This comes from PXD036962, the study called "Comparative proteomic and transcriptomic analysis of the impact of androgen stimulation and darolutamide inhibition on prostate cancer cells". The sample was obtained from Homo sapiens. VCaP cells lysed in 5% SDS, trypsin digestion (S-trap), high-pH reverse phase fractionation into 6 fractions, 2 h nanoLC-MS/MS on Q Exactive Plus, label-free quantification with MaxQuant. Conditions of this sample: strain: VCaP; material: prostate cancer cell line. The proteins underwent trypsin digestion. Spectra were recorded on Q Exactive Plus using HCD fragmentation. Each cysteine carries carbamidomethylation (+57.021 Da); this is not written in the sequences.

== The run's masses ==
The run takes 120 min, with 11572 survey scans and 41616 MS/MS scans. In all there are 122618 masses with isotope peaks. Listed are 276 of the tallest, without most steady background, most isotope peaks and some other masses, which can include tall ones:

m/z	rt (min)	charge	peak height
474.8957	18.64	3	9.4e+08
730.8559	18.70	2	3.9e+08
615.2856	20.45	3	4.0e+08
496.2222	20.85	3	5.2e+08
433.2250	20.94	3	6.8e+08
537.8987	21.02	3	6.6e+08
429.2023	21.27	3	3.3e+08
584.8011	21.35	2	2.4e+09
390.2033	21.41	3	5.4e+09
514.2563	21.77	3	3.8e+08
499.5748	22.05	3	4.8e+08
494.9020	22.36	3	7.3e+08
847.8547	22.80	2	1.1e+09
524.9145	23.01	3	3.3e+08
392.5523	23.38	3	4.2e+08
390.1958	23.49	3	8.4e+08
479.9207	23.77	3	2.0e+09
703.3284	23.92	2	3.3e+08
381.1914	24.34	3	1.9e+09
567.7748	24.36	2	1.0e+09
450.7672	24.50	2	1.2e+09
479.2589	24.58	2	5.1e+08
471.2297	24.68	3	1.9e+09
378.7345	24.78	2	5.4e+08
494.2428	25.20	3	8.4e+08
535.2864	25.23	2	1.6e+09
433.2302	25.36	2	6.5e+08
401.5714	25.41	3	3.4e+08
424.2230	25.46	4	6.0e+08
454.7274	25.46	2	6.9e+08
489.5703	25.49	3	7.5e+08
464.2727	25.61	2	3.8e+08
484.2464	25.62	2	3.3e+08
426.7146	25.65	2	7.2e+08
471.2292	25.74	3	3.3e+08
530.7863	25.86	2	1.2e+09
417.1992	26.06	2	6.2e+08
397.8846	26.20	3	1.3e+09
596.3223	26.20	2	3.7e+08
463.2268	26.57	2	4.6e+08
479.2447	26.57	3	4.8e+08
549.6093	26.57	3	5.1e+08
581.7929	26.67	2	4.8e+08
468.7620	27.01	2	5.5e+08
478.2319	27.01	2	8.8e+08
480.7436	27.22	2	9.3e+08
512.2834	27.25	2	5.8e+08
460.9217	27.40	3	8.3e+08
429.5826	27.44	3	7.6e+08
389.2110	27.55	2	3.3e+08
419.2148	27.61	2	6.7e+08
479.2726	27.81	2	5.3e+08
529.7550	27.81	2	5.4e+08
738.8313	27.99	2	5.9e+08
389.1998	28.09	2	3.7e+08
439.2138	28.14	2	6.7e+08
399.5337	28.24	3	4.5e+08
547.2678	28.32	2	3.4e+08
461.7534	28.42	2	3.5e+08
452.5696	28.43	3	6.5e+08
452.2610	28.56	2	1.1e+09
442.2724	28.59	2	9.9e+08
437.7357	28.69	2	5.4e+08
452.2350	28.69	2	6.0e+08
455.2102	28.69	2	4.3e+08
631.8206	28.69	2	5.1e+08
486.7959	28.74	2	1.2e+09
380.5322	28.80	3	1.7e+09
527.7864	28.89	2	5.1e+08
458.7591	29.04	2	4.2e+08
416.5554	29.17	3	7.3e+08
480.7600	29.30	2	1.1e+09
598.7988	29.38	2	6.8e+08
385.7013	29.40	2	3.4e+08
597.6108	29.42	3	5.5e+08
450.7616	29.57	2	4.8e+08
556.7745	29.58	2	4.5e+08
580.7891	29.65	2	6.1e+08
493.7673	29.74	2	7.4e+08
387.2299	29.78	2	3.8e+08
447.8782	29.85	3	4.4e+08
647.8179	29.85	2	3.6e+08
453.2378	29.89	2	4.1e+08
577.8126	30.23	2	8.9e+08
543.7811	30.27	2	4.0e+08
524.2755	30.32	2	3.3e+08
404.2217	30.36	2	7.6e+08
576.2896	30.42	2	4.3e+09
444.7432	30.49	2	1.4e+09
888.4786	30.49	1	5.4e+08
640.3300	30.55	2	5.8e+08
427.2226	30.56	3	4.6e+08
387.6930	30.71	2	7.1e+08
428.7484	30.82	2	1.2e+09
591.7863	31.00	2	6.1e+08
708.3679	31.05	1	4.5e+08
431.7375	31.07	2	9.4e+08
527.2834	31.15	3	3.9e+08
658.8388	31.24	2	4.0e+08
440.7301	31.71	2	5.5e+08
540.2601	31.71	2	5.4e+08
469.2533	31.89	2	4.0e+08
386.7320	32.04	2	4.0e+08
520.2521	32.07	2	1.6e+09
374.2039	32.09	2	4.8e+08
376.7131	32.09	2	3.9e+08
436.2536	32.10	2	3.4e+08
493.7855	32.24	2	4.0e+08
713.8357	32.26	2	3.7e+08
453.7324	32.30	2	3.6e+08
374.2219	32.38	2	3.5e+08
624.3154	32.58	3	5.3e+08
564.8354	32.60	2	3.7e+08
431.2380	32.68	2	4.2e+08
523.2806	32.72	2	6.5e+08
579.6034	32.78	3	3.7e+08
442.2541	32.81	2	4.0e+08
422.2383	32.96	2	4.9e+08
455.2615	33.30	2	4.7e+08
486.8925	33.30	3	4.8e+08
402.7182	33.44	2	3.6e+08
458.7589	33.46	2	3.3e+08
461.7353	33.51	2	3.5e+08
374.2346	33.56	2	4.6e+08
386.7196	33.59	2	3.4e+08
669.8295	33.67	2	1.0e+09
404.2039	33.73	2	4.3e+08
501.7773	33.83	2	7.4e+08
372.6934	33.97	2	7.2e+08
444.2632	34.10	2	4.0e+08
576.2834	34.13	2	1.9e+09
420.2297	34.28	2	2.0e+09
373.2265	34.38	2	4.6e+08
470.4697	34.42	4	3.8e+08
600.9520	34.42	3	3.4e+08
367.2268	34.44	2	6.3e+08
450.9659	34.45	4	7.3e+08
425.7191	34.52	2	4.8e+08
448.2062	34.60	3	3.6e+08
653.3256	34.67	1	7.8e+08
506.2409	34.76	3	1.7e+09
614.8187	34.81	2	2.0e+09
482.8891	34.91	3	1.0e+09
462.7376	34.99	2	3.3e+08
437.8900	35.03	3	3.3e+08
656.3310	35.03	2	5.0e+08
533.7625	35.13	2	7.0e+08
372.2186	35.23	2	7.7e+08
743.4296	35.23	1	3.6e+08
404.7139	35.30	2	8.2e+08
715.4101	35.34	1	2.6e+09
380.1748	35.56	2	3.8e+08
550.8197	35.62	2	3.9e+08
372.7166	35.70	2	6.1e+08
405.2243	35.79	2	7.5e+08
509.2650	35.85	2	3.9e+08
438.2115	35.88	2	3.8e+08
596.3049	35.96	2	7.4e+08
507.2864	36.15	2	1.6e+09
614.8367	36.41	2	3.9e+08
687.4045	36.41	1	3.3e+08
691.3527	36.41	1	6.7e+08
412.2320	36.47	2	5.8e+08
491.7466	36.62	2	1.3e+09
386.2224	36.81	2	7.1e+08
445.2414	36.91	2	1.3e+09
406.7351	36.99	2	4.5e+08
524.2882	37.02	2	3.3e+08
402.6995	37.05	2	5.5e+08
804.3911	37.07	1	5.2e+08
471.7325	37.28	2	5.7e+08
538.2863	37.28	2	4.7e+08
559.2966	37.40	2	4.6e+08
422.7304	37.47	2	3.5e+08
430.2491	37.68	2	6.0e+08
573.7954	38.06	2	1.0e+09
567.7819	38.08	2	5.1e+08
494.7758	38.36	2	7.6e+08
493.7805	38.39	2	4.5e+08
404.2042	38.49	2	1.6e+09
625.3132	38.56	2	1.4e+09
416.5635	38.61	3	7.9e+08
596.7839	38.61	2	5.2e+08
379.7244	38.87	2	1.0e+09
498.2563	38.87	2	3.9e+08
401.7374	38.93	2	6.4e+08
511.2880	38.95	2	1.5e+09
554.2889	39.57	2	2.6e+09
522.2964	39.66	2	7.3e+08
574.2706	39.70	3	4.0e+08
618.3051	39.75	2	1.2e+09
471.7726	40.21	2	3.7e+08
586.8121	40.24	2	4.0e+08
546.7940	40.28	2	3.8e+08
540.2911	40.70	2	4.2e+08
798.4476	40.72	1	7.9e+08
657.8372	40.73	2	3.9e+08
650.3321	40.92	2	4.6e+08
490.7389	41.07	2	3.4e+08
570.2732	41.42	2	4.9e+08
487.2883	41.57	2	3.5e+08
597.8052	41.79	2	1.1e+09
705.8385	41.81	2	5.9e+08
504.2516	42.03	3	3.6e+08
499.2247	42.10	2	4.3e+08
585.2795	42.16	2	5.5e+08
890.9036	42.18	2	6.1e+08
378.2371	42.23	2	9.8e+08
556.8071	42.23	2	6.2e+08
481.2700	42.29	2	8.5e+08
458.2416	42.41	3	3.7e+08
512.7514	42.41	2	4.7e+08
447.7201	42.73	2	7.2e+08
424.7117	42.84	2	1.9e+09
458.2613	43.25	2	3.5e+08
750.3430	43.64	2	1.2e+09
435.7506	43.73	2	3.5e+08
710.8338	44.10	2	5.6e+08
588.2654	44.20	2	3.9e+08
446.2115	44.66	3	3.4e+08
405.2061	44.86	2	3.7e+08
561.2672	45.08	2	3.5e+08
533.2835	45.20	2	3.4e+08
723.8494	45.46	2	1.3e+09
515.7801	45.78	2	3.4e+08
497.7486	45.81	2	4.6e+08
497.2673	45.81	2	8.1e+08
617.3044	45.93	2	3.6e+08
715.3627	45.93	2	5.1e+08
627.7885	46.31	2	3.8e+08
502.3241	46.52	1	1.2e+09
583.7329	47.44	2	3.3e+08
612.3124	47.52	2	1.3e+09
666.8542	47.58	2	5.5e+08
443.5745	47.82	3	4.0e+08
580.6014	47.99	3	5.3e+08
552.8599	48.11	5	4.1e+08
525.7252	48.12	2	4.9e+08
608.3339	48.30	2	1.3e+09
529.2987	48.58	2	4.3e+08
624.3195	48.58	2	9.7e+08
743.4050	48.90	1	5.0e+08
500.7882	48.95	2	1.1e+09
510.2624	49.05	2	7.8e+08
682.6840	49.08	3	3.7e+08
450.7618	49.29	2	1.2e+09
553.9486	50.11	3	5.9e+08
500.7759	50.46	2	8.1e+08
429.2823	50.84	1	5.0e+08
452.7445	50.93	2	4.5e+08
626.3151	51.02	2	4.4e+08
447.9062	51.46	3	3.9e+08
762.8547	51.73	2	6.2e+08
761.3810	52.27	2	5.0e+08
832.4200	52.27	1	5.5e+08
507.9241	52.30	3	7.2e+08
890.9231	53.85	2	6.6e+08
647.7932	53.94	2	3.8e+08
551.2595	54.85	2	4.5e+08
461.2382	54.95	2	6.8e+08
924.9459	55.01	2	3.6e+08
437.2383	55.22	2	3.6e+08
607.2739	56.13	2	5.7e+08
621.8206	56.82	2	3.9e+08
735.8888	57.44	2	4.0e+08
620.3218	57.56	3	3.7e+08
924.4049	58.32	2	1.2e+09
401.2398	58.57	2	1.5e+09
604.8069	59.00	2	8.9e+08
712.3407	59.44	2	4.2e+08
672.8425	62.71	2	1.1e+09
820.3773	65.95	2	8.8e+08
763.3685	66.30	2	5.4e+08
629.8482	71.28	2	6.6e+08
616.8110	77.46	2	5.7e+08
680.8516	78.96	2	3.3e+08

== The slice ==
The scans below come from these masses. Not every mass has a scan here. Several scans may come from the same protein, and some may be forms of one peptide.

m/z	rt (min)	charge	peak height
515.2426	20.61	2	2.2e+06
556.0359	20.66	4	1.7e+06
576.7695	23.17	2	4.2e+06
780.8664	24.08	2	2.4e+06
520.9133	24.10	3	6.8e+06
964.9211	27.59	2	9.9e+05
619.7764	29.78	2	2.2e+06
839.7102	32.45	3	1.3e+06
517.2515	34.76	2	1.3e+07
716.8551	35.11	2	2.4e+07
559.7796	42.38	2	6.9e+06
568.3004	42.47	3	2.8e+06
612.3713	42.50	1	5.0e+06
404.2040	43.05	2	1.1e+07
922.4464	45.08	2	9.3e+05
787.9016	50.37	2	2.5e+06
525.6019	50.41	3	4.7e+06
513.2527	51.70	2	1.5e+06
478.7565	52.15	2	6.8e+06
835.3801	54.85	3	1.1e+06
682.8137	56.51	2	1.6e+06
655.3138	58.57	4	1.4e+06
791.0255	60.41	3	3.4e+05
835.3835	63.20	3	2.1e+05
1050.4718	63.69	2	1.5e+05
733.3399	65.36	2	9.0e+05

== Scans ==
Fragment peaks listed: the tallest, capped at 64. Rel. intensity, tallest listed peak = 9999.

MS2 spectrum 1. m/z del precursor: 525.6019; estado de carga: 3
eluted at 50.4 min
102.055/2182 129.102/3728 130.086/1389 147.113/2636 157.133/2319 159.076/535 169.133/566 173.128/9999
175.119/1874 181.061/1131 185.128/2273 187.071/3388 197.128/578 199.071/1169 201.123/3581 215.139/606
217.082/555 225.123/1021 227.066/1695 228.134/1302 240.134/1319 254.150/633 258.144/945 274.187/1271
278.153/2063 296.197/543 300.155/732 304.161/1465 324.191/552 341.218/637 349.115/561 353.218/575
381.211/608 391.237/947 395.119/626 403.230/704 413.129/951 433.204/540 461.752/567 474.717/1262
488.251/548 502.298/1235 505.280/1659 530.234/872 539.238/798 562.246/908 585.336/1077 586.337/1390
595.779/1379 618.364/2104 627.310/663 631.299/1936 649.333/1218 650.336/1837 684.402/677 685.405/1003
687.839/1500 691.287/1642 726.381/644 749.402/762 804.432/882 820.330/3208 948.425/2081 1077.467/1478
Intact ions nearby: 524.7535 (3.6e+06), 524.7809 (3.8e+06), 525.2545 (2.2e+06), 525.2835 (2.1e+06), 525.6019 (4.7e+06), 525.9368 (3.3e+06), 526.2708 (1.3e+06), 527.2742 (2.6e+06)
Candidates, best first:
1. SLLALEKEEEEER (confidence 99%)
Protein: Disheveled-associated activator of morphogenesis 1 (DAAM1, Q9Y4D1)
Peak labels: 102.055 E immonium | 173.128 a2 | 175.119 y1 | 201.123 b2 | 296.197 b3-H2O | 304.161 y2 | 433.204 y3 | 474.717 y7^2 | 530.234 y8-H2O^2 | 539.238 y8^2 | 562.246 y4 | 595.779 y9^2 | 627.310 b11-H2O^2 | 631.299 y10^2 | 687.839 y11^2 | 691.287 y5 | 820.330 y6 | 948.425 y7 | 1077.467 y8
Probably co-isolated: EGLVM[Oxidation]VEVR (2+), giving 187.071 b2 | 274.187 y2 | 300.155 b3 | 403.230 y3 | 502.298 y4 | 649.333 y5

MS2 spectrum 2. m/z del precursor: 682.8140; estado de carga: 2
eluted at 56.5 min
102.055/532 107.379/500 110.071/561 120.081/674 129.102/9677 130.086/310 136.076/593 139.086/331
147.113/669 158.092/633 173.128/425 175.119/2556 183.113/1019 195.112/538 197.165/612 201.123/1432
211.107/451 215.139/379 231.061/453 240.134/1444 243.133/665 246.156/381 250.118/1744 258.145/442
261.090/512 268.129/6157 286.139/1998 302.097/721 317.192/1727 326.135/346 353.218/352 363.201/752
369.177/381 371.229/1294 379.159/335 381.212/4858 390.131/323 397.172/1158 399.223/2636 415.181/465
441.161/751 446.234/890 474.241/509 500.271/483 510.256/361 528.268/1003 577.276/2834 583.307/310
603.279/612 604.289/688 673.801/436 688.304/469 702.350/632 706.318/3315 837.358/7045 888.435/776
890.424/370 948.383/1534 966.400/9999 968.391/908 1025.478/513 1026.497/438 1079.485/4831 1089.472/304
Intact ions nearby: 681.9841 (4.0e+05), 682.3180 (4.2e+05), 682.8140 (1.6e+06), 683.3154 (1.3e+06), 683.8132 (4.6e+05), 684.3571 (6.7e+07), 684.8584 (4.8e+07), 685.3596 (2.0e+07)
Candidates, best first:
1. [Formyl]-EKLEMEMEAAR (confidence 80%)
Protein: Non-POU domain-containing octamer-binding protein (NONO, Q15233), if the peptide is right
Peak labels: 102.055 E immonium | 158.092 y1-NH3 | 175.119 y1 | 215.139 int LE-CO | 243.133 int LE | 246.156 y2 | 258.145 a2 | 261.090 int EM | 268.129 b2-H2O | 286.139 b2 | 317.192 y3 | 371.229 a3 | 381.212 b3-H2O | 390.131 int EME | 399.223 b3 | 446.234 y4 | 500.271 a4 | 510.256 b4-H2O | 528.268 b4 | 577.276 y5 | 604.289 y10^2 | 673.801 parent-H2O^2 | 688.304 y6-H2O | 706.318 y6 | 837.358 y7 | 948.383 y8-H2O | 966.400 y8 | 1079.485 y9

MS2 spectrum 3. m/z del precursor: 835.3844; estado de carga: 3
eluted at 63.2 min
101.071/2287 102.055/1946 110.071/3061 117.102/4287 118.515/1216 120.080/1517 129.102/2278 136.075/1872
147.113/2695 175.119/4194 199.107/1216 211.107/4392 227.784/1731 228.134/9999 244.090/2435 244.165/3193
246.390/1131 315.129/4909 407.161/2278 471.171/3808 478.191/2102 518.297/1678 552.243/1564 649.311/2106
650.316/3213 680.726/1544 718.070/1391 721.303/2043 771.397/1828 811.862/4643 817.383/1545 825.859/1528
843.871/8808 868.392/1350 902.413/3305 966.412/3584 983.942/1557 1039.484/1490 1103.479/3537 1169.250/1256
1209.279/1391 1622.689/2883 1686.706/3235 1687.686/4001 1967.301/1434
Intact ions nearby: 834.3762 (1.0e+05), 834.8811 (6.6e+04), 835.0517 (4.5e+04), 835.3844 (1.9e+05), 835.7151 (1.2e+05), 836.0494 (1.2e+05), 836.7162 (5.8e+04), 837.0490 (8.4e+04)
Candidates, best first:
1. VQADQYIPEEDIHGEM[Oxidation]DTIER (confidence 90%)
Protein: MICAL-like protein 1 (MICALL1, Q8N3F8)
Peak labels: 101.071 Q immonium | 102.055 E immonium | 110.071 H immonium | 136.075 Y immonium | 175.119 y1 | 211.107 b2-NH3 | 228.134 b2 | 315.129 int QAD | 471.171 int PEED | 478.191 int ADQY | 518.297 y4 | 552.243 y9^2 | 843.871 y14^2 | 966.412 y8 | 1039.484 y9-CH4SO | 1103.479 y9 | 1686.706 y14

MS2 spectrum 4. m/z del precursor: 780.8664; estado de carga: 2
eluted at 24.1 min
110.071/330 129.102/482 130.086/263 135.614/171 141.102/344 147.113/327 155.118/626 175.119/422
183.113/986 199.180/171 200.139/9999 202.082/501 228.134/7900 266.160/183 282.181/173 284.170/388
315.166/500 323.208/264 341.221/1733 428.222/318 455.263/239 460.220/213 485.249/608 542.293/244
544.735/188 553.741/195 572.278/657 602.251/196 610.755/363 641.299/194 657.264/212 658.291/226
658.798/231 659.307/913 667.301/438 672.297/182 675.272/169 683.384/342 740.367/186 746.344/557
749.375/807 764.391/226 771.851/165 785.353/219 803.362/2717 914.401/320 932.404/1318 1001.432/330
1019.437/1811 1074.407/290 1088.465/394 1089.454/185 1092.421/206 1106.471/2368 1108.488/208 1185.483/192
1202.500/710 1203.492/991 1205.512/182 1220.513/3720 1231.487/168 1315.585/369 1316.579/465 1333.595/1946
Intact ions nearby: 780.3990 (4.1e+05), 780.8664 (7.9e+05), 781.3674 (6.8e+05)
Candidates, best first:
1. NIINSSEGSSSGSGHK (confidence 99%)
Protein: Protein FAM110B (FAM110B, Q8TC76)
Peak labels: 110.071 H immonium | 129.102 y1-H2O | 130.086 y1-NH3 | 147.113 y1 | 200.139 a2 | 202.082 int NS | 228.134 b2 | 266.160 y2-H2O | 284.170 y2 | 315.166 int INS | 323.208 b3-H2O | 341.221 b3 | 428.222 y4 | 455.263 b4 | 485.249 y5 | 542.293 b5 | 544.735 y12-H2O^2 | 553.741 y12^2 | 572.278 y6 | 602.251 y13-NH3^2 | 610.755 y13^2 | 641.299 y7-H2O | 658.291 y14-H2O^2 | 658.798 y14-H2O^2+i | 659.307 y7 | 667.301 y14^2 | 746.344 y8 | 785.353 y9-H2O | 803.362 y9 | 914.401 y10-H2O | 932.404 y10 | 1001.432 y11-H2O | 1019.437 y11 | 1088.465 y12-H2O | 1106.471 y12 | 1202.500 y13-H2O | 1220.513 y13 | 1315.585 y14-H2O | 1316.579 y14-NH3 | 1333.595 y14

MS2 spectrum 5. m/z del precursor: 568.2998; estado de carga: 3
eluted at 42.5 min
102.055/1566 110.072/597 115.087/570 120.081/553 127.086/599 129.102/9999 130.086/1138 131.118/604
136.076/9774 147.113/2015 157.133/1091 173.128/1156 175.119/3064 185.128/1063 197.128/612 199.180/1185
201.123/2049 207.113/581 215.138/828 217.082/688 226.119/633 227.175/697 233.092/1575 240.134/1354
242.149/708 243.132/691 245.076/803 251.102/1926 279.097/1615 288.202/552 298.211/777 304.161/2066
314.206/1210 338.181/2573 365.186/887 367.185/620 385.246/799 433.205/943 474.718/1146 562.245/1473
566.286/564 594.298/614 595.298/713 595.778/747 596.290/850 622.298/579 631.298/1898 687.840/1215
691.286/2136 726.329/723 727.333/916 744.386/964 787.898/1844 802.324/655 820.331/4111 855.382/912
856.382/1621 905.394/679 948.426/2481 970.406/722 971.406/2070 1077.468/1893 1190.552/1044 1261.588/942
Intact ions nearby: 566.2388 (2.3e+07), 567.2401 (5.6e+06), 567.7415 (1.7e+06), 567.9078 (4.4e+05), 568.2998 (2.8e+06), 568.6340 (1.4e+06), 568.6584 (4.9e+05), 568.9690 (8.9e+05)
Against scan 1, the neutral mass is about 128.09 Da heavier. Shared peaks include scan 1's y5, y6, y7, y7^2, y8, y9^2, y10^2 and y11^2.
Candidates, best first:
1. KSLLALEKEEEEER (confidence 99%)
Protein: Disheveled-associated activator of morphogenesis 1 (DAAM1, Q9Y4D1)
Peak labels: 102.055 E immonium | 175.119 y1 | 298.211 int LLA | 304.161 y2 | 314.206 int SLL | 385.246 int SLLA | 433.205 y3 | 474.718 y7^2 | 562.245 y4 | 595.778 y9^2 | 622.298 y10-H2O^2 | 631.298 y10^2 | 687.840 y11^2 | 691.286 y5 | 744.386 y12^2 | 787.898 y13^2 | 802.324 y6-H2O | 820.331 y6 | 948.426 y7 | 1077.468 y8 | 1190.552 y9 | 1261.588 y10

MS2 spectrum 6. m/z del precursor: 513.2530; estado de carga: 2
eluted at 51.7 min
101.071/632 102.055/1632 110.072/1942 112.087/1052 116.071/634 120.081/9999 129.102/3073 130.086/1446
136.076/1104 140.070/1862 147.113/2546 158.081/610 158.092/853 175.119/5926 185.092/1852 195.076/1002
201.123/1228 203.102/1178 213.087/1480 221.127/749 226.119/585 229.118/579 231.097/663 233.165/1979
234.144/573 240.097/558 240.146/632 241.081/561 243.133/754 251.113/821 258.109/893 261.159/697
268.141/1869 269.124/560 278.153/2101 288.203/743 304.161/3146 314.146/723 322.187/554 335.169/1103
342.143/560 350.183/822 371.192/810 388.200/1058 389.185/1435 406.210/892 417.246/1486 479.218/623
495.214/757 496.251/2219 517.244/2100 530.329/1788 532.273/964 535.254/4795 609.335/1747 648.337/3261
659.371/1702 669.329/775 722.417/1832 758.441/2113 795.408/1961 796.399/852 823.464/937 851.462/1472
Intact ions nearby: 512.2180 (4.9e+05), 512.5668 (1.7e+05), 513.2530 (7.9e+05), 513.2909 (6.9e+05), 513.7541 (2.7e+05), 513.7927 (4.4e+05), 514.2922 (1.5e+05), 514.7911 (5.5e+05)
Candidates, best first:
1. ETFIEQMK (confidence 99%)
Protein: Serine/threonine-protein kinase WNK2 (WNK2, Q9Y3S1)
Peak labels: 101.071 Q immonium | 102.055 a1 | 120.081 F immonium | 129.102 y1-H2O | 130.086 y1-NH3 | 147.113 y1 | 203.102 a2 | 213.087 b2-H2O | 231.097 b2 | 278.153 y2 | 371.192 int IEQ | 388.200 y3-H2O | 389.185 y3-NH3 | 406.210 y3 | 517.244 y4-H2O | 535.254 y4 | 648.337 y5 | 795.408 y6

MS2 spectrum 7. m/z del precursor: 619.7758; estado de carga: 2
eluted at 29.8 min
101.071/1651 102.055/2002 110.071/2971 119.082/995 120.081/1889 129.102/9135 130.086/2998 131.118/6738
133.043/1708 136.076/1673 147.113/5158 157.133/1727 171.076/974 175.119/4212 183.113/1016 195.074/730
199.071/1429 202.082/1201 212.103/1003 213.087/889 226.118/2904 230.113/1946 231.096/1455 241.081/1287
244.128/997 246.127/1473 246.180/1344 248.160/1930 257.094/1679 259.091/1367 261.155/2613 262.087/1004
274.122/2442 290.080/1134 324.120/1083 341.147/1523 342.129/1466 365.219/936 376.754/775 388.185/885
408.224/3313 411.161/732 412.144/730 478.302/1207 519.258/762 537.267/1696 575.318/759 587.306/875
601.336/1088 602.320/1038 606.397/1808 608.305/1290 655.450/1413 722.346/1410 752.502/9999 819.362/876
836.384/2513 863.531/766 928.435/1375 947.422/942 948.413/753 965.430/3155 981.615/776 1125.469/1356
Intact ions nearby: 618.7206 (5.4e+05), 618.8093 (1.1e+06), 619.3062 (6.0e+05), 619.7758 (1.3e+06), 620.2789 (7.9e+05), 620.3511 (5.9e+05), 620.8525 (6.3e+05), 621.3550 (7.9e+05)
Candidates, best first:
1. LCENNAEFNK (confidence 99%)
Protein: Protein YAE1 homolog (YAE1, Q9NRH1)
Peak labels: 102.055 E immonium | 120.081 F immonium | 129.102 y1-H2O | 130.086 y1-NH3 | 133.043 C(cam) immonium | 147.113 y1 | 244.128 y2-NH3 | 246.127 a2 | 261.155 y2 | 274.122 b2 | 408.224 y3 | 519.258 y4-H2O | 537.267 y4 | 608.305 y5 | 722.346 y6 | 819.362 y7-NH3 | 836.384 y7 | 947.422 y8-H2O | 948.413 y8-NH3 | 965.430 y8 | 1125.469 y9

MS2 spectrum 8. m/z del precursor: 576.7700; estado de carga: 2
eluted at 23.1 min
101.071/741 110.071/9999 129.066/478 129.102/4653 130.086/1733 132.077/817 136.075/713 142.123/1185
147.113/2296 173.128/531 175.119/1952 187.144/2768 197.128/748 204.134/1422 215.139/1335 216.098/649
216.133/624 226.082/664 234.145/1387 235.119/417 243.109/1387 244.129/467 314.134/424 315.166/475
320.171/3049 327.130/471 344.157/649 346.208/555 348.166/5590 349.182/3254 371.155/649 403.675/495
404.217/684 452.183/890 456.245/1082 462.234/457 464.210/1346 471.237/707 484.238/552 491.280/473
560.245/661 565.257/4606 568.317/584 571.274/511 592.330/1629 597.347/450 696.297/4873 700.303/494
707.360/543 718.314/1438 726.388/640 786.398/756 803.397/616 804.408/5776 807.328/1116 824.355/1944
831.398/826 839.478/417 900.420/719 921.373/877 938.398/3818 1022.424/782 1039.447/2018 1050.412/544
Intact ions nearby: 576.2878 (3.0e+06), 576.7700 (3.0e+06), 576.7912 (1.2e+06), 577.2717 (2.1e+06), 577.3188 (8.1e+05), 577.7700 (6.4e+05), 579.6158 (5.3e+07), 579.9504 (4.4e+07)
Candidates, best first:
1. ITNQMTDSSR (confidence 99%)
Protein: Disheveled-associated activator of morphogenesis 1 (DAAM1, Q9Y4D1)
Peak labels: 101.071 Q immonium | 175.119 y1 | 187.144 a2 | 197.128 b2-H2O | 215.139 b2 | 344.157 int TNQ | 349.182 y3 | 403.675 y7-H2O^2 | 464.210 y4 | 565.257 y5 | 696.297 y6 | 807.328 y7-NH3 | 824.355 y7 | 921.373 y8-NH3 | 938.398 y8 | 1022.424 y9-NH3 | 1039.447 y9

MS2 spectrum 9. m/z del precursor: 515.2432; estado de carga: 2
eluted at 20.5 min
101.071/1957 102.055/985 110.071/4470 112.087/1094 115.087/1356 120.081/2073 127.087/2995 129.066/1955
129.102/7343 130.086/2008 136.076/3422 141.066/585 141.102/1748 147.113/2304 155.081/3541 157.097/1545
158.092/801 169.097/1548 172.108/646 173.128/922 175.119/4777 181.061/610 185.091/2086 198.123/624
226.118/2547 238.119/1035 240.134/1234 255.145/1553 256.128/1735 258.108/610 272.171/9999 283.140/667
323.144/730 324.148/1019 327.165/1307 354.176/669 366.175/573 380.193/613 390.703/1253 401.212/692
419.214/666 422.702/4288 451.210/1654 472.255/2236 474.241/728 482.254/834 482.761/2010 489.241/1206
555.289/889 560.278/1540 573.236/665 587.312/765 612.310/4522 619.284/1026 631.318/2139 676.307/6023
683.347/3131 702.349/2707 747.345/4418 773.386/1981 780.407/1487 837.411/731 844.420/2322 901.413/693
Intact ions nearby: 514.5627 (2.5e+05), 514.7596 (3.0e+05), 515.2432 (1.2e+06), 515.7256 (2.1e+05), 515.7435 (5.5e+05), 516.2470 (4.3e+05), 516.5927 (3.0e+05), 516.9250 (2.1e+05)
Candidates, best first:
1. GAGPAGM[Oxidation]AEPR (confidence 99%)
Protein: Serine/threonine-protein kinase WNK2 (WNK2, Q9Y3S1)
Peak labels: 101.071 a2 | 102.055 E immonium | 112.087 R-NH3 immonium | 129.066 b2 | 158.092 a3 | 175.119 y1 | 226.118 int AGP | 255.145 y2-NH3 | 272.171 y2 | 283.140 b4 | 354.176 b5 | 390.703 y8-CH4SO^2 | 401.212 y3 | 419.214 y9-CH4SO^2 | 422.702 y8^2 | 451.210 y9^2 | 472.255 y4 | 555.289 y5-CH4SO | 573.236 int PAGM[Oxidation]AE | 612.310 y6-CH4SO | 619.284 y5 | 676.307 y6 | 683.347 y7-CH4SO | 747.345 y7 | 901.413 y9

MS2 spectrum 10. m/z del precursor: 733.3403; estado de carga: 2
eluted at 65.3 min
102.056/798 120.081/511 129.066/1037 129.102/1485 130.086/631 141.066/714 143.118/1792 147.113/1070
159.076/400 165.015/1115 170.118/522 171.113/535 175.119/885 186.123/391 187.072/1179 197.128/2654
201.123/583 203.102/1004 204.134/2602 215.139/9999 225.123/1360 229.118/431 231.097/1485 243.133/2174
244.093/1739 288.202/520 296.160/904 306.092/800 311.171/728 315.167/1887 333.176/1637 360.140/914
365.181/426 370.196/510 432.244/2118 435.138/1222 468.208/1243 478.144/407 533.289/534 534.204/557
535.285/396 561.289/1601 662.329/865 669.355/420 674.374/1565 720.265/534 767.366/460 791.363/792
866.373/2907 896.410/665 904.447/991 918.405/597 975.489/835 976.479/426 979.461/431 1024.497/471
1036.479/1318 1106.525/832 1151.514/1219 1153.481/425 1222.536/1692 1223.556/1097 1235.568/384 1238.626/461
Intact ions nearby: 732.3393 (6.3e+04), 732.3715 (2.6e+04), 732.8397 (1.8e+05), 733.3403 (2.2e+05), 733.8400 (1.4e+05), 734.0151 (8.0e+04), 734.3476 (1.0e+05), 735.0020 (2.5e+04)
Candidates, best first:
1. TEEMALEEMVQR (confidence 90%)
Protein: Isoform 6 of Guanine nucleotide exchange factor DBS (MCF2L, O15068-6) (or a close relative)
Peak labels: 102.056 E immonium | 175.119 y1 | 203.102 a2 | 231.097 b2 | 360.140 b3 | 533.289 y4 | 662.329 y5 | 791.363 y6 | 904.447 y7 | 975.489 y8 | 1106.525 y9 | 1235.568 y10

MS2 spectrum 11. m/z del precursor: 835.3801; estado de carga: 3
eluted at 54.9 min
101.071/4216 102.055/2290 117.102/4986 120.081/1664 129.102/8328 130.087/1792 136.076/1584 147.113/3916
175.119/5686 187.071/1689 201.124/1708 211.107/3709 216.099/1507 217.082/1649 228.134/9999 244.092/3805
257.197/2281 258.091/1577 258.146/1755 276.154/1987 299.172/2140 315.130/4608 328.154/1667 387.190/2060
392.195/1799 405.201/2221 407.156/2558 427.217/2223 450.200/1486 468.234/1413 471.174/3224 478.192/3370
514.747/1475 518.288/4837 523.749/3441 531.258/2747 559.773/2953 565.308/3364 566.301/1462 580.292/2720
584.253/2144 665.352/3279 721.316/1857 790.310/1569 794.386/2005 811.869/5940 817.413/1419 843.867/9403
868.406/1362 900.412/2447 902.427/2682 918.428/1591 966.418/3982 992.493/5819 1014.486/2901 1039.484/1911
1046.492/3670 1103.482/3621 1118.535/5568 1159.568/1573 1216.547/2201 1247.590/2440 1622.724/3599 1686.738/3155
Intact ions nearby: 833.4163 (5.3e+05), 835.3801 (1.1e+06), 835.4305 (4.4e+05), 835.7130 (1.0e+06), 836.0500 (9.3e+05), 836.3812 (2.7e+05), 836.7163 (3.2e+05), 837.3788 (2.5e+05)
Same precursor as scan 3, but 8 min earlier. The peaks in common include that scan's b2, y1, y4, y8, y9, y14 and y14^2.
Candidates, best first:
1. VQADQYIPEEDIHGEM[Oxidation]DTIER (confidence 90%)
Protein: MICAL-like protein 1 (MICALL1, Q8N3F8)
Peak labels: 101.071 Q immonium | 102.055 E immonium | 136.076 Y immonium | 175.119 y1 | 211.107 b2-NH3 | 228.134 b2 | 299.172 b3 | 315.130 int QAD | 407.156 int DQY | 471.174 int PEED | 478.192 int ADQY | 518.288 y4 | 584.253 int PEEDI | 721.316 int PEEDIH | 811.869 y14-CH4SO^2 | 843.867 y14^2 | 868.406 y15-CH4SO^2 | 900.412 y15^2 | 902.427 y8-CH4SO | 966.418 y8 | 1039.484 y9-CH4SO | 1103.482 y9 | 1216.547 y10 | 1622.724 y14-CH4SO | 1686.738 y14

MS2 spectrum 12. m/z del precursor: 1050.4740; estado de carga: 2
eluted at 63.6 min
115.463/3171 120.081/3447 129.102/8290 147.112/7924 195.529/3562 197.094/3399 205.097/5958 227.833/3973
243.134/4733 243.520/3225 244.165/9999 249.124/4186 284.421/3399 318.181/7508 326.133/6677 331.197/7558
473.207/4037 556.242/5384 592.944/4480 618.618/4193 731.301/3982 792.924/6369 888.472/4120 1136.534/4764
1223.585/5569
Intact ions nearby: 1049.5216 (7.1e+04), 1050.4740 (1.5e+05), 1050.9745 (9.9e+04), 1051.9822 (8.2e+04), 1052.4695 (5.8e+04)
Candidates, best first:
1. FGLEGDEESTM[Oxidation]LEESVSPK (confidence 90%)
Protein: Talin-2 (TLN2, Q9Y4G6)
Peak labels: 120.081 F immonium | 129.102 y1-H2O | 147.112 y1 | 205.097 b2 | 243.134 int LE | 244.165 y2 | 318.181 b3 | 331.197 y3 | 888.472 y8 | 1223.585 y11

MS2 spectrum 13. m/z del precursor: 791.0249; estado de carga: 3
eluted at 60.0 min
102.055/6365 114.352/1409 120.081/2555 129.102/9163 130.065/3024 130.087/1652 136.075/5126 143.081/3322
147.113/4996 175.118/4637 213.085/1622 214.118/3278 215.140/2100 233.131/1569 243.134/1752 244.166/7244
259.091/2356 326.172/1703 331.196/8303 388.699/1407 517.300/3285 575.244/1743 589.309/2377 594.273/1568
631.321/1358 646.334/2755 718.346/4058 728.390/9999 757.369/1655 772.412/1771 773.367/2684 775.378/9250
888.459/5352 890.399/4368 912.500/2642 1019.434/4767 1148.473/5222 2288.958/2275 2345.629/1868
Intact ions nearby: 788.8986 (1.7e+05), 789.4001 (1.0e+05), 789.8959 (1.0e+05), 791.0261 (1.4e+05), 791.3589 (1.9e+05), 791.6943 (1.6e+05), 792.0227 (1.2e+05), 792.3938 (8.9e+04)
Relative to scan 12, the neutral mass is about 271.12 Da heavier. The peaks in common include scan 12's y1, y2, y3 and y8. Shifted by that mass: scan 12's b3 to 589.309 (b5 here).
Candidates, best first:
1. DRFGLEGDEESTM[Oxidation]LEESVSPK (confidence 99%)
Protein: Talin-2 (TLN2, Q9Y4G6)
Peak labels: 102.055 E immonium | 120.081 F immonium | 129.102 y1-H2O | 130.087 y1-NH3 | 147.113 y1 | 215.140 int LE-CO | 243.134 int LE | 244.166 y2 | 259.091 int EE | 331.196 y3 | 517.300 y5 | 589.309 b5 | 646.334 y6 | 718.346 b6 | 757.369 b7-H2O | 775.378 b7 | 888.459 y8 | 890.399 b8 | 1019.434 b9 | 1148.473 b10

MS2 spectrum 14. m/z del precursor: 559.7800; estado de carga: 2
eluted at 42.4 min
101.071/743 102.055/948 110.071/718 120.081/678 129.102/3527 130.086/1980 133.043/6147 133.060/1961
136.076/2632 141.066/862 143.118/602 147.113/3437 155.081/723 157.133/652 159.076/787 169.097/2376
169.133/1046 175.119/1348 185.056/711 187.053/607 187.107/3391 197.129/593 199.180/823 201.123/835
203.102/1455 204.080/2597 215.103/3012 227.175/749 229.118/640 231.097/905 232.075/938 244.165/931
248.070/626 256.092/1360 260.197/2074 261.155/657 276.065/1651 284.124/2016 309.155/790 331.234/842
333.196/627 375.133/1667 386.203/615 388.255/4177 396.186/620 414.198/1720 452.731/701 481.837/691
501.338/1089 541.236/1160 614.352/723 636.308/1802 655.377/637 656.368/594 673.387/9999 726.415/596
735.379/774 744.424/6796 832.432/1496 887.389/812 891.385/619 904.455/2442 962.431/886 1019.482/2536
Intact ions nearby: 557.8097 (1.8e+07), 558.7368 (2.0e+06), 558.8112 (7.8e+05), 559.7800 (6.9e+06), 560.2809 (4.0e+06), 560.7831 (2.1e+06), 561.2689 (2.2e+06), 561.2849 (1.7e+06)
Candidates, best first:
1. VDCAN[Deamidated]GIGALK (confidence 95%)
Protein: Phosphoacetylglucosamine mutase (PGM3, O95394)
Peak labels: 129.102 y1-H2O | 130.086 y1-NH3 | 133.043 C(cam) immonium | 147.113 y1 | 187.107 a2 | 204.080 int CA-CO | 215.103 b2 | 232.075 int CA | 248.070 int DC-CO | 260.197 y2 | 276.065 int DC | 331.234 y3 | 375.133 b3 | 388.255 y4 | 452.731 y9^2 | 501.338 y5 | 673.387 y7 | 744.424 y8 | 904.455 y9 | 1019.482 y10

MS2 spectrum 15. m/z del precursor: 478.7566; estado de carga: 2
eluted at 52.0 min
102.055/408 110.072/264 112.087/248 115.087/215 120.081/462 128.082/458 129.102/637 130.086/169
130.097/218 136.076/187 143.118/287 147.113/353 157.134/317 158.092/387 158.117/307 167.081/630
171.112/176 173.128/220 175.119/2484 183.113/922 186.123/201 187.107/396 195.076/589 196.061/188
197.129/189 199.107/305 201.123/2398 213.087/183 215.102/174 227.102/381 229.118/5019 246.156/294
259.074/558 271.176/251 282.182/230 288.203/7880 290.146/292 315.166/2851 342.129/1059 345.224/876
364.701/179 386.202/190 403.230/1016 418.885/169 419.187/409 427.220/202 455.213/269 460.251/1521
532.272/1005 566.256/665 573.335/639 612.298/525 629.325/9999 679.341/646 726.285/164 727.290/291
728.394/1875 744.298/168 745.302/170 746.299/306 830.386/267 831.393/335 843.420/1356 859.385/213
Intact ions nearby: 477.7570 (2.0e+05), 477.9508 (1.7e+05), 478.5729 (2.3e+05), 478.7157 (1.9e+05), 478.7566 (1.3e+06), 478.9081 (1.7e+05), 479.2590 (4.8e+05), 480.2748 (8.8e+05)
Candidates, best first:
1. LDVPEDLR (confidence 99%)
Protein: Fragile X messenger ribonucleoprotein 1 (FMR1, Q06787)
Peak labels: 102.055 E immonium | 112.087 R-NH3 immonium | 158.092 y1-NH3 | 175.119 y1 | 187.107 int DV-CO | 197.129 int VP | 199.107 int PE-CO | 201.123 a2 | 215.102 int DV | 227.102 int PE | 229.118 b2 | 271.176 y2-NH3 | 288.203 y2 | 315.166 y5^2 | 342.129 int PED | 364.701 y6^2 | 386.202 y3-NH3 | 403.230 y3 | 455.213 int PEDL | 532.272 y4 | 612.298 y5-NH3 | 629.325 y5 | 728.394 y6 | 843.420 y7

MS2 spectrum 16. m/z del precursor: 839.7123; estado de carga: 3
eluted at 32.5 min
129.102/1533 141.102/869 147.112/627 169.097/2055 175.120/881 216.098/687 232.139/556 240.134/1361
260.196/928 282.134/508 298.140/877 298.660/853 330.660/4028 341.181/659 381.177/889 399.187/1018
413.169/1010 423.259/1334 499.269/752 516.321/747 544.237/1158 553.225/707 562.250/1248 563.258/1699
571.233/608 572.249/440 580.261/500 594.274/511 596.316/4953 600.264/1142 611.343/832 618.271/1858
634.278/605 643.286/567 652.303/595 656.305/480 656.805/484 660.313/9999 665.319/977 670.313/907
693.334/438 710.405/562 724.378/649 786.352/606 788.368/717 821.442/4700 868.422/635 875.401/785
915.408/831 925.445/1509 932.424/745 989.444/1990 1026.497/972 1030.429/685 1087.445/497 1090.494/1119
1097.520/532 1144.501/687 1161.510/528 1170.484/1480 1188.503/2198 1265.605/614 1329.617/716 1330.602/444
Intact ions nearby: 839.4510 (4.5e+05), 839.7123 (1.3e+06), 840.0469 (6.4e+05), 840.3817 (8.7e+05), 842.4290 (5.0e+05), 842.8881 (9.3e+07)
Candidates, best first:
1. KSEDGTPAEDGTPAATGGSQPPSM[Oxidation]GR (confidence 99%)
Protein: Myb-binding protein 1A (MYBBP1A, Q9BQG0)
Peak labels: 141.102 int PA-CO | 169.097 int PA | 175.120 y1 | 216.098 int SQ | 232.139 y2 | 240.134 int PAA | 282.134 y5^2 | 298.140 int PAE | 298.660 y6-CH4SO^2 | 330.660 y6^2 | 341.181 int TPAA | 399.187 int TPAE | 413.169 int PAED | 544.237 b11^2 | 563.258 y5 | 571.233 int PAEDGT | 596.316 y6-CH4SO | 600.264 b6-H2O | 618.271 b6 | 634.278 b13-H2O^2 | 643.286 b13^2 | 656.305 y14-H2O^2 | 656.805 y14-NH3^2 | 660.313 y6 | 665.319 y14^2 | 786.352 b8 | 788.368 y7 | 868.422 y9-CH4SO | 875.401 y8 | 915.408 b9 | 925.445 y10-CH4SO | 932.424 y9 | 989.444 y10 | 1026.497 y11-CH4SO | 1030.429 b10 | 1087.445 b11 | 1090.494 y11 | 1144.501 y12-NH3 | 1161.510 y12 | 1170.484 b12-H2O | 1188.503 b12 | 1329.617 y14

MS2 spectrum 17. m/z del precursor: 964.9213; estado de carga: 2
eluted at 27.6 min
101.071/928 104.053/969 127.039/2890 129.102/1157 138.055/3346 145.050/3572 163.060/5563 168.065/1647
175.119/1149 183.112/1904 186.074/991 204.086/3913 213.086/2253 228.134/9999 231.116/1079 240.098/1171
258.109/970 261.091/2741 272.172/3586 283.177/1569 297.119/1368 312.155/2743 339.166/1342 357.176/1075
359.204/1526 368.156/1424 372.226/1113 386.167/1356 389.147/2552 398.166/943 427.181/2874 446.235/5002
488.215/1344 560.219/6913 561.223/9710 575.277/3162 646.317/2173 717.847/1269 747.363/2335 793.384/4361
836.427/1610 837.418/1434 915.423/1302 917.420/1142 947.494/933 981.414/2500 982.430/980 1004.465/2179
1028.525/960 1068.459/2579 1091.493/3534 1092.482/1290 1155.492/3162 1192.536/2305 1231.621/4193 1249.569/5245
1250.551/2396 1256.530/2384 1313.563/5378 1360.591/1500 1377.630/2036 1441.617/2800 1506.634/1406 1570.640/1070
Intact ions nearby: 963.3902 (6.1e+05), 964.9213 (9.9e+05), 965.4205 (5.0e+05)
Candidates, best first:
1. GAVMEQGTSSSM[Oxidation]TAESSPR (confidence 98%)
Protein: Serine/threonine-protein kinase WNK2 (WNK2, Q9Y3S1)
Peak labels: 101.071 a2 | 104.053 M immonium | 175.119 y1 | 228.134 b3 | 272.172 y2 | 359.204 y3 | 389.147 int MEQ | 446.235 y4 | 488.215 b5 | 575.277 y5 | 646.317 y6 | 747.363 y7 | 1004.465 y10-CH4SO | 1068.459 y10 | 1091.493 y11-CH4SO | 1155.492 y11 | 1192.536 y12-CH4SO | 1249.569 y13-CH4SO | 1256.530 y12 | 1313.563 y13 | 1377.630 y14-CH4SO | 1441.617 y14 | 1506.634 b16-CH4SO | 1570.640 b16

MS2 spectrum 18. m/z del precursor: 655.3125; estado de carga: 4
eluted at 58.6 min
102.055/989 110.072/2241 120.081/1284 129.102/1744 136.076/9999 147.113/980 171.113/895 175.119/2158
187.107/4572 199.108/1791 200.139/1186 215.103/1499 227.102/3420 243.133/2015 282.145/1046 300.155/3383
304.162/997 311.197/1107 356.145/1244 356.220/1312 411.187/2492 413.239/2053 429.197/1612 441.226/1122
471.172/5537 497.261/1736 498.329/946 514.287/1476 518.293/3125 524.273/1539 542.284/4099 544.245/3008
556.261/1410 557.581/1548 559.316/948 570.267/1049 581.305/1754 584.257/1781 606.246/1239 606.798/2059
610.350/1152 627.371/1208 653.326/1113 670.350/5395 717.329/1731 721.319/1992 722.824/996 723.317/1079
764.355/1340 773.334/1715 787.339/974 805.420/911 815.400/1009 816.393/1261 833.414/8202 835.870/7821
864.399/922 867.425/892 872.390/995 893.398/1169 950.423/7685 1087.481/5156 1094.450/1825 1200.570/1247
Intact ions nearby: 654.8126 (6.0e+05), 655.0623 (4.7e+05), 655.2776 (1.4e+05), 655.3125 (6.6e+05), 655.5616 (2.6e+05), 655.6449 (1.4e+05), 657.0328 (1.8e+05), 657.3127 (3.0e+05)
Candidates, best first:
1. KVQADQYIPEEDIHGEMDTIER via the M+2 peak (confidence 99%)
Protein: MICAL-like protein 1 (MICALL1, Q8N3F8)
Peak labels: 102.055 E immonium | 110.072 H immonium | 136.076 Y immonium | 175.119 y1 | 199.108 int PE-CO | 227.102 int PE | 243.133 int IE | 304.162 y2 | 356.145 int PEE | 471.172 int PEED | 518.293 y4 | 544.245 y9^2 | 557.581 y14^3 | 584.257 int PEEDI | 653.326 b6-NH3 | 670.350 b6 | 721.319 int PEEDIH | 722.824 y12^2 | 764.355 y6 | 787.339 y13^2 | 805.420 a7 | 815.400 b7-H2O | 816.393 b7-NH3 | 833.414 b7 | 835.870 y14^2 | 893.398 y7 | 950.423 y8 | 1087.481 y9 | 1200.570 y10

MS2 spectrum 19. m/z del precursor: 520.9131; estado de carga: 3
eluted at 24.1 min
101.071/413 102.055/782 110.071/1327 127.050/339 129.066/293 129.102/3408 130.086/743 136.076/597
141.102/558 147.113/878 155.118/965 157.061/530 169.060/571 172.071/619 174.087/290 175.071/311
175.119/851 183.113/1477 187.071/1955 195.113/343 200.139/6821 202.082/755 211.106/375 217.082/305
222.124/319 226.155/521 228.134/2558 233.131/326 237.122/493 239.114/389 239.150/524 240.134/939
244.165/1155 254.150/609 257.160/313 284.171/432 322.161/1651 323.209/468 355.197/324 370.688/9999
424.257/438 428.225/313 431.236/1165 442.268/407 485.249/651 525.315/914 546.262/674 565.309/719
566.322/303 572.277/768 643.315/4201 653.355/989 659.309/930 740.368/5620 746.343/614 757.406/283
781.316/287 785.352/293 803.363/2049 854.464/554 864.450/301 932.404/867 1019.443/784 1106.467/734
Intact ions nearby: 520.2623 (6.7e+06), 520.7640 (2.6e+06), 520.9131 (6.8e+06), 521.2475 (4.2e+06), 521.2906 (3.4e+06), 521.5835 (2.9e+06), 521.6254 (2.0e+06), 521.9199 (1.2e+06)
The same neutral mass as scan 4, at another charge and at about the same time. Shared peaks include scan 4's y5, y6, y7, y8, y9, y10, y11 and y12.
Candidates, best first:
1. NIINSSEGSSSGSGHK (confidence 99%)
Protein: Protein FAM110B (FAM110B, Q8TC76)
Peak labels: 102.055 E immonium | 110.071 H immonium | 129.102 y1-H2O | 130.086 y1-NH3 | 147.113 y1 | 200.139 a2 | 202.082 int GSG | 211.106 b2-NH3 | 228.134 b2 | 284.171 y2 | 323.209 b3-H2O | 428.225 y4 | 485.249 y5 | 572.277 y6 | 659.309 y7 | 746.343 y8 | 785.352 y9-H2O | 803.363 y9 | 932.404 y10 | 1019.443 y11 | 1106.467 y12
Probably co-isolated: EGIPPDQQR (2+), giving 175.119 y1 | 187.071 b2 | 431.236 y3 | 546.262 y4 | 643.315 y5 | 740.368 y6

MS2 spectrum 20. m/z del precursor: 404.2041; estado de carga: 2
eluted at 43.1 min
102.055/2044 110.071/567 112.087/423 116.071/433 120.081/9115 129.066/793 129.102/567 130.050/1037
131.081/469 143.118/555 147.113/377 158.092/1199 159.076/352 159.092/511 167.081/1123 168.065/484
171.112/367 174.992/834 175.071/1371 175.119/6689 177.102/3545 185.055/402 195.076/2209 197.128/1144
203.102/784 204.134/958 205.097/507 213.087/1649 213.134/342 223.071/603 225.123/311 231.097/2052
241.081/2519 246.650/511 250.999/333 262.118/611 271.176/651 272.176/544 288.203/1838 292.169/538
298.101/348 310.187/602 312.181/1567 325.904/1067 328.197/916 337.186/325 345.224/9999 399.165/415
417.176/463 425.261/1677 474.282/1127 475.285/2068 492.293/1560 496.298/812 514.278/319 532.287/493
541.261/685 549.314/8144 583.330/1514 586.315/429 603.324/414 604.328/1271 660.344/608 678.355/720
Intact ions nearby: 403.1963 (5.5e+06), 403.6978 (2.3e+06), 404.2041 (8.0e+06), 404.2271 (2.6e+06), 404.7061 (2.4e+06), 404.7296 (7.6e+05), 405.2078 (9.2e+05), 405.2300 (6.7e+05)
Candidates, best first:
1. EEGFGLR (confidence 99%)
Protein: Actin-histidine N-methyltransferase (SETD3, Q86TU7)
Peak labels: 102.055 a1 | 112.087 R-NH3 immonium | 120.081 F immonium | 143.118 int GL-CO | 158.092 y1-NH3 | 171.112 int GL | 175.119 y1 | 177.102 int GF-CO | 205.097 int GF | 231.097 a2 | 241.081 b2-H2O | 246.650 y4^2 | 262.118 int GFG | 271.176 y2-NH3 | 288.203 y2 | 298.101 b3-H2O | 328.197 y3-NH3 | 345.224 y3 | 474.282 y4-H2O | 492.293 y4 | 532.287 y5-NH3 | 549.314 y5 | 660.344 y6-H2O | 678.355 y6

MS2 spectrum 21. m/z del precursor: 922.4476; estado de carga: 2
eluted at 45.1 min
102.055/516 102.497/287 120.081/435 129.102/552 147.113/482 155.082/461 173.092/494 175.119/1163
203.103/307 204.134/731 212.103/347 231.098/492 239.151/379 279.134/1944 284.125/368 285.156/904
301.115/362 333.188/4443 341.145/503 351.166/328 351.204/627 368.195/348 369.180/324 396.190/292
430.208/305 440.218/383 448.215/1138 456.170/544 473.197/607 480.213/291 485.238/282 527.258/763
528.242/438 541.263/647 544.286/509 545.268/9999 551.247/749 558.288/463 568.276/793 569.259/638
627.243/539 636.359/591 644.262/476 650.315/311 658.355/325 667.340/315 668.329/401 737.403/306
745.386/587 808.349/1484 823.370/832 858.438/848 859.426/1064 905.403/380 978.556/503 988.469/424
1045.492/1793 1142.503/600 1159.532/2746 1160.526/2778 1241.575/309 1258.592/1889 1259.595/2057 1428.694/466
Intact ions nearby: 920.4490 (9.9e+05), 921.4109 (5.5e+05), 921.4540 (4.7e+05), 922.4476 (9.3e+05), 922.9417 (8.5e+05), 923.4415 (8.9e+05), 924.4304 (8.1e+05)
Candidates, best first:
1. ATENGLVNGENSIPN[Deamidated]GTR (confidence 98%)
Protein: Actin-histidine N-methyltransferase (SETD3, Q86TU7)
Peak labels: 102.055 E immonium | 155.082 b2-H2O | 173.092 b2 | 175.119 y1 | 203.103 int TE-CO | 231.098 int TE | 284.125 b3-H2O | 285.156 int NGL | 301.115 int ENG | 333.188 y3 | 430.208 y4-H2O | 448.215 y4 | 456.170 b5-NH3 | 473.197 b5 | 527.258 y5-H2O | 528.242 y5-NH3 | 545.268 y5 | 568.276 b6-H2O | 569.259 b6-NH3 | 658.355 y6 | 667.340 b7-H2O | 668.329 b7-NH3 | 745.386 y7 | 859.426 y8 | 988.469 y9 | 1045.492 y10 | 1142.503 y11-NH3 | 1159.532 y11 | 1160.526 y11+i | 1241.575 y12-NH3 | 1258.592 y12 | 1259.595 y12+i | 1428.694 y14

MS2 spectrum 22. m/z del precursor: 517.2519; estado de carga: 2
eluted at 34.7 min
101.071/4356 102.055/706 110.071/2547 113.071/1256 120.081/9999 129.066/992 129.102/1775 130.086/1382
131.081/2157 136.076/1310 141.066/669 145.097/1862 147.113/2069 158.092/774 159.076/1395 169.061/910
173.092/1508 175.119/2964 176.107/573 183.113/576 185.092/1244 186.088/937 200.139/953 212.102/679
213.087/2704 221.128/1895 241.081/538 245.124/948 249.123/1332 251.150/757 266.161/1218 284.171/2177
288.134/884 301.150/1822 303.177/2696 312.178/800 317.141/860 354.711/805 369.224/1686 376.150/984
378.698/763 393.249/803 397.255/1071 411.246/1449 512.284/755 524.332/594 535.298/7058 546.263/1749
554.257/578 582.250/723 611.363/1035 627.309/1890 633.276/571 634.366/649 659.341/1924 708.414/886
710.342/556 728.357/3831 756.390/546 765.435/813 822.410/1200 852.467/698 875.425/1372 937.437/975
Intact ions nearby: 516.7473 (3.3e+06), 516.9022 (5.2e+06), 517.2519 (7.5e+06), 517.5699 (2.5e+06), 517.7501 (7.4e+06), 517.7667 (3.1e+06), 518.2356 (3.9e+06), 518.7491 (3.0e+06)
Candidates, best first:
1. GTFTDDLHK (confidence 99%)
Protein: Serine/threonine-protein kinase WNK2 (WNK2, Q9Y3S1) (or a close relative)
Peak labels: 110.071 H immonium | 120.081 F immonium | 129.102 y1-H2O | 130.086 y1-NH3 | 131.081 a2 | 141.066 b2-H2O | 147.113 y1 | 159.076 b2 | 266.161 y2-H2O | 284.171 y2 | 288.134 b3-H2O | 397.255 y3 | 512.284 y4 | 627.309 y5 | 710.342 y6-H2O | 728.357 y6 | 875.425 y7
Probably co-isolated: PDYLGADQR (2+), giving 175.119 y1 | 213.087 b2 | 303.177 y2 | 376.150 b3 | 546.263 y5 | 822.410 y7 | 937.437 y8

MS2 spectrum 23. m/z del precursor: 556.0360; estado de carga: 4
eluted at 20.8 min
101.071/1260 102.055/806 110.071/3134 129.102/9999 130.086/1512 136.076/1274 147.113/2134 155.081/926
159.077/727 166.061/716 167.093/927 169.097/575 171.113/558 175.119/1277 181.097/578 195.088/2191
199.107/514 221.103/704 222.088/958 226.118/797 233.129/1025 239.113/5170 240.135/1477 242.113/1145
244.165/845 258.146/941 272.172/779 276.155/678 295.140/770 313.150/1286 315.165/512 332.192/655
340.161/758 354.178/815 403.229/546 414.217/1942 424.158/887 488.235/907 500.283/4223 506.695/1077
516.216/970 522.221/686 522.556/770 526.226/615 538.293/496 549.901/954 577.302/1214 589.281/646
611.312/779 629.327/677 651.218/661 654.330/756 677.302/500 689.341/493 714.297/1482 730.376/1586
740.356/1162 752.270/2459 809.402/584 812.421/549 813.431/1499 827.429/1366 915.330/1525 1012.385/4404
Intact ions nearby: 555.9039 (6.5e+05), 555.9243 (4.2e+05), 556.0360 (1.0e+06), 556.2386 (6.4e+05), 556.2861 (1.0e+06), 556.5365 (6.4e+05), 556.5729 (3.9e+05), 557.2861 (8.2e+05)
Candidates, best first:
1. KNQKPSQVN[Deamidated]GAPGSPTEPAGQK (confidence 70%)
2. KN[Deamidated]QKPSQVNGAPGSPTEPAGQK (confidence 10%)
Protein: Myb-binding protein 1A (MYBBP1A, Q9BQG0)
Peak labels (top candidate): 101.071 Q immonium | 102.055 E immonium | 129.102 y1-H2O | 130.086 y1-NH3 | 147.113 y1 | 226.118 b2-NH3 | 242.113 int PGS | 258.146 y2-NH3 | 295.140 int PSQ-H2O | 313.150 int PSQ | 315.165 y6^2 | 332.192 y3 | 354.178 b3-NH3 | 403.229 y4 | 414.217 y8^2 | 500.283 y5 | 577.302 b11^2 | 611.312 y6-H2O | 629.327 y6 | 654.330 b13^2 | 689.341 b14-NH3^2 | 730.376 y7 | 809.402 y8-H2O | 827.429 y8

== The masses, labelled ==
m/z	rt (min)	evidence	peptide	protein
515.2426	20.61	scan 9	GAGPAGM[Oxidation]AEPR	WNK2
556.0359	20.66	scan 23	KNQKPSQVN[Deamidated]GAPGSPTEPAGQK (site uncertain)	MYBBP1A
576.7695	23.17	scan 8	ITNQMTDSSR	DAAM1
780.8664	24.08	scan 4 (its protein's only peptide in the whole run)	NIINSSEGSSSGSGHK	FAM110B (rests on one peptide)
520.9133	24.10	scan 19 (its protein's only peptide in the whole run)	NIINSSEGSSSGSGHK	FAM110B (rests on one peptide)
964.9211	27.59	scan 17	GAVMEQGTSSSM[Oxidation]TAESSPR	WNK2
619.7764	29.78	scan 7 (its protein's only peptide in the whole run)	LCENNAEFNK	YAE1 (rests on one peptide)
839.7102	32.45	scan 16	KSEDGTPAEDGTPAATGGSQPPSM[Oxidation]GR	MYBBP1A
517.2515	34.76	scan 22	GTFTDDLHK	WNK2 (or a close relative)
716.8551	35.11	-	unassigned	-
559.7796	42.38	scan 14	VDCAN[Deamidated]GIGALK	PGM3
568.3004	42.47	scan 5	KSLLALEKEEEEER	DAAM1
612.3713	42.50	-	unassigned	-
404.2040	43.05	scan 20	EEGFGLR	SETD3
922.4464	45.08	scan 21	ATENGLVNGENSIPN[Deamidated]GTR	SETD3
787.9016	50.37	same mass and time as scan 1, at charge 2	SLLALEKEEEEER	DAAM1
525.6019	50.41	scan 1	SLLALEKEEEEER	DAAM1
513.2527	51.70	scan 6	ETFIEQMK	WNK2
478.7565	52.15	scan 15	LDVPEDLR	FMR1
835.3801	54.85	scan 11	VQADQYIPEEDIHGEM[Oxidation]DTIER	MICALL1
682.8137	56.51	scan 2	[Formyl]-EKLEMEMEAAR (uncertain)	NONO, if the peptide is right
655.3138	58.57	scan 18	KVQADQYIPEEDIHGEMDTIER via the M+2 peak	MICALL1
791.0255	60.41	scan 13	DRFGLEGDEESTM[Oxidation]LEESVSPK	TLN2
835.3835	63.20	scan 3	VQADQYIPEEDIHGEM[Oxidation]DTIER	MICALL1
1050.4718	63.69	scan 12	FGLEGDEESTM[Oxidation]LEESVSPK	TLN2
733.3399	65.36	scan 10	TEEMALEEMVQR	MCF2L (or a close relative)

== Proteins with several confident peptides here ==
- Scans 1, 5 and 8: 3 peptides of Disheveled-associated activator of morphogenesis 1 (DAAM1, Q9Y4D1). These scans cover residues 117-130 and 1060-1069 of its 1078 residues.
- Scans 3, 11 and 18: 2 peptides of MICAL-like protein 1 (MICALL1, Q8N3F8). These scans cover residues 672-693 of its 863 residues.
- Scans 6, 9, 17 and 22: 4 peptides of Serine/threonine-protein kinase WNK2 (WNK2, Q9Y3S1). These scans cover residues 20-30, 1244-1251, 1670-1688 and 2156-2164 of its 2297 residues. 1 of the peptides could also come from a close relative.
- Scans 12 and 13: 2 peptides of Talin-2 (TLN2, Q9Y4G6). These scans cover residues 410-430 of its 2542 residues.
- Scans 16 and 23: 2 peptides of Myb-binding protein 1A (MYBBP1A, Q9BQG0). These scans cover residues 1185-1210 and 1254-1275 of its 1328 residues.
- Scans 20 and 21: 2 peptides of Actin-histidine N-methyltransferase (SETD3, Q86TU7). These scans cover residues 103-109 and 547-564 of its 594 residues.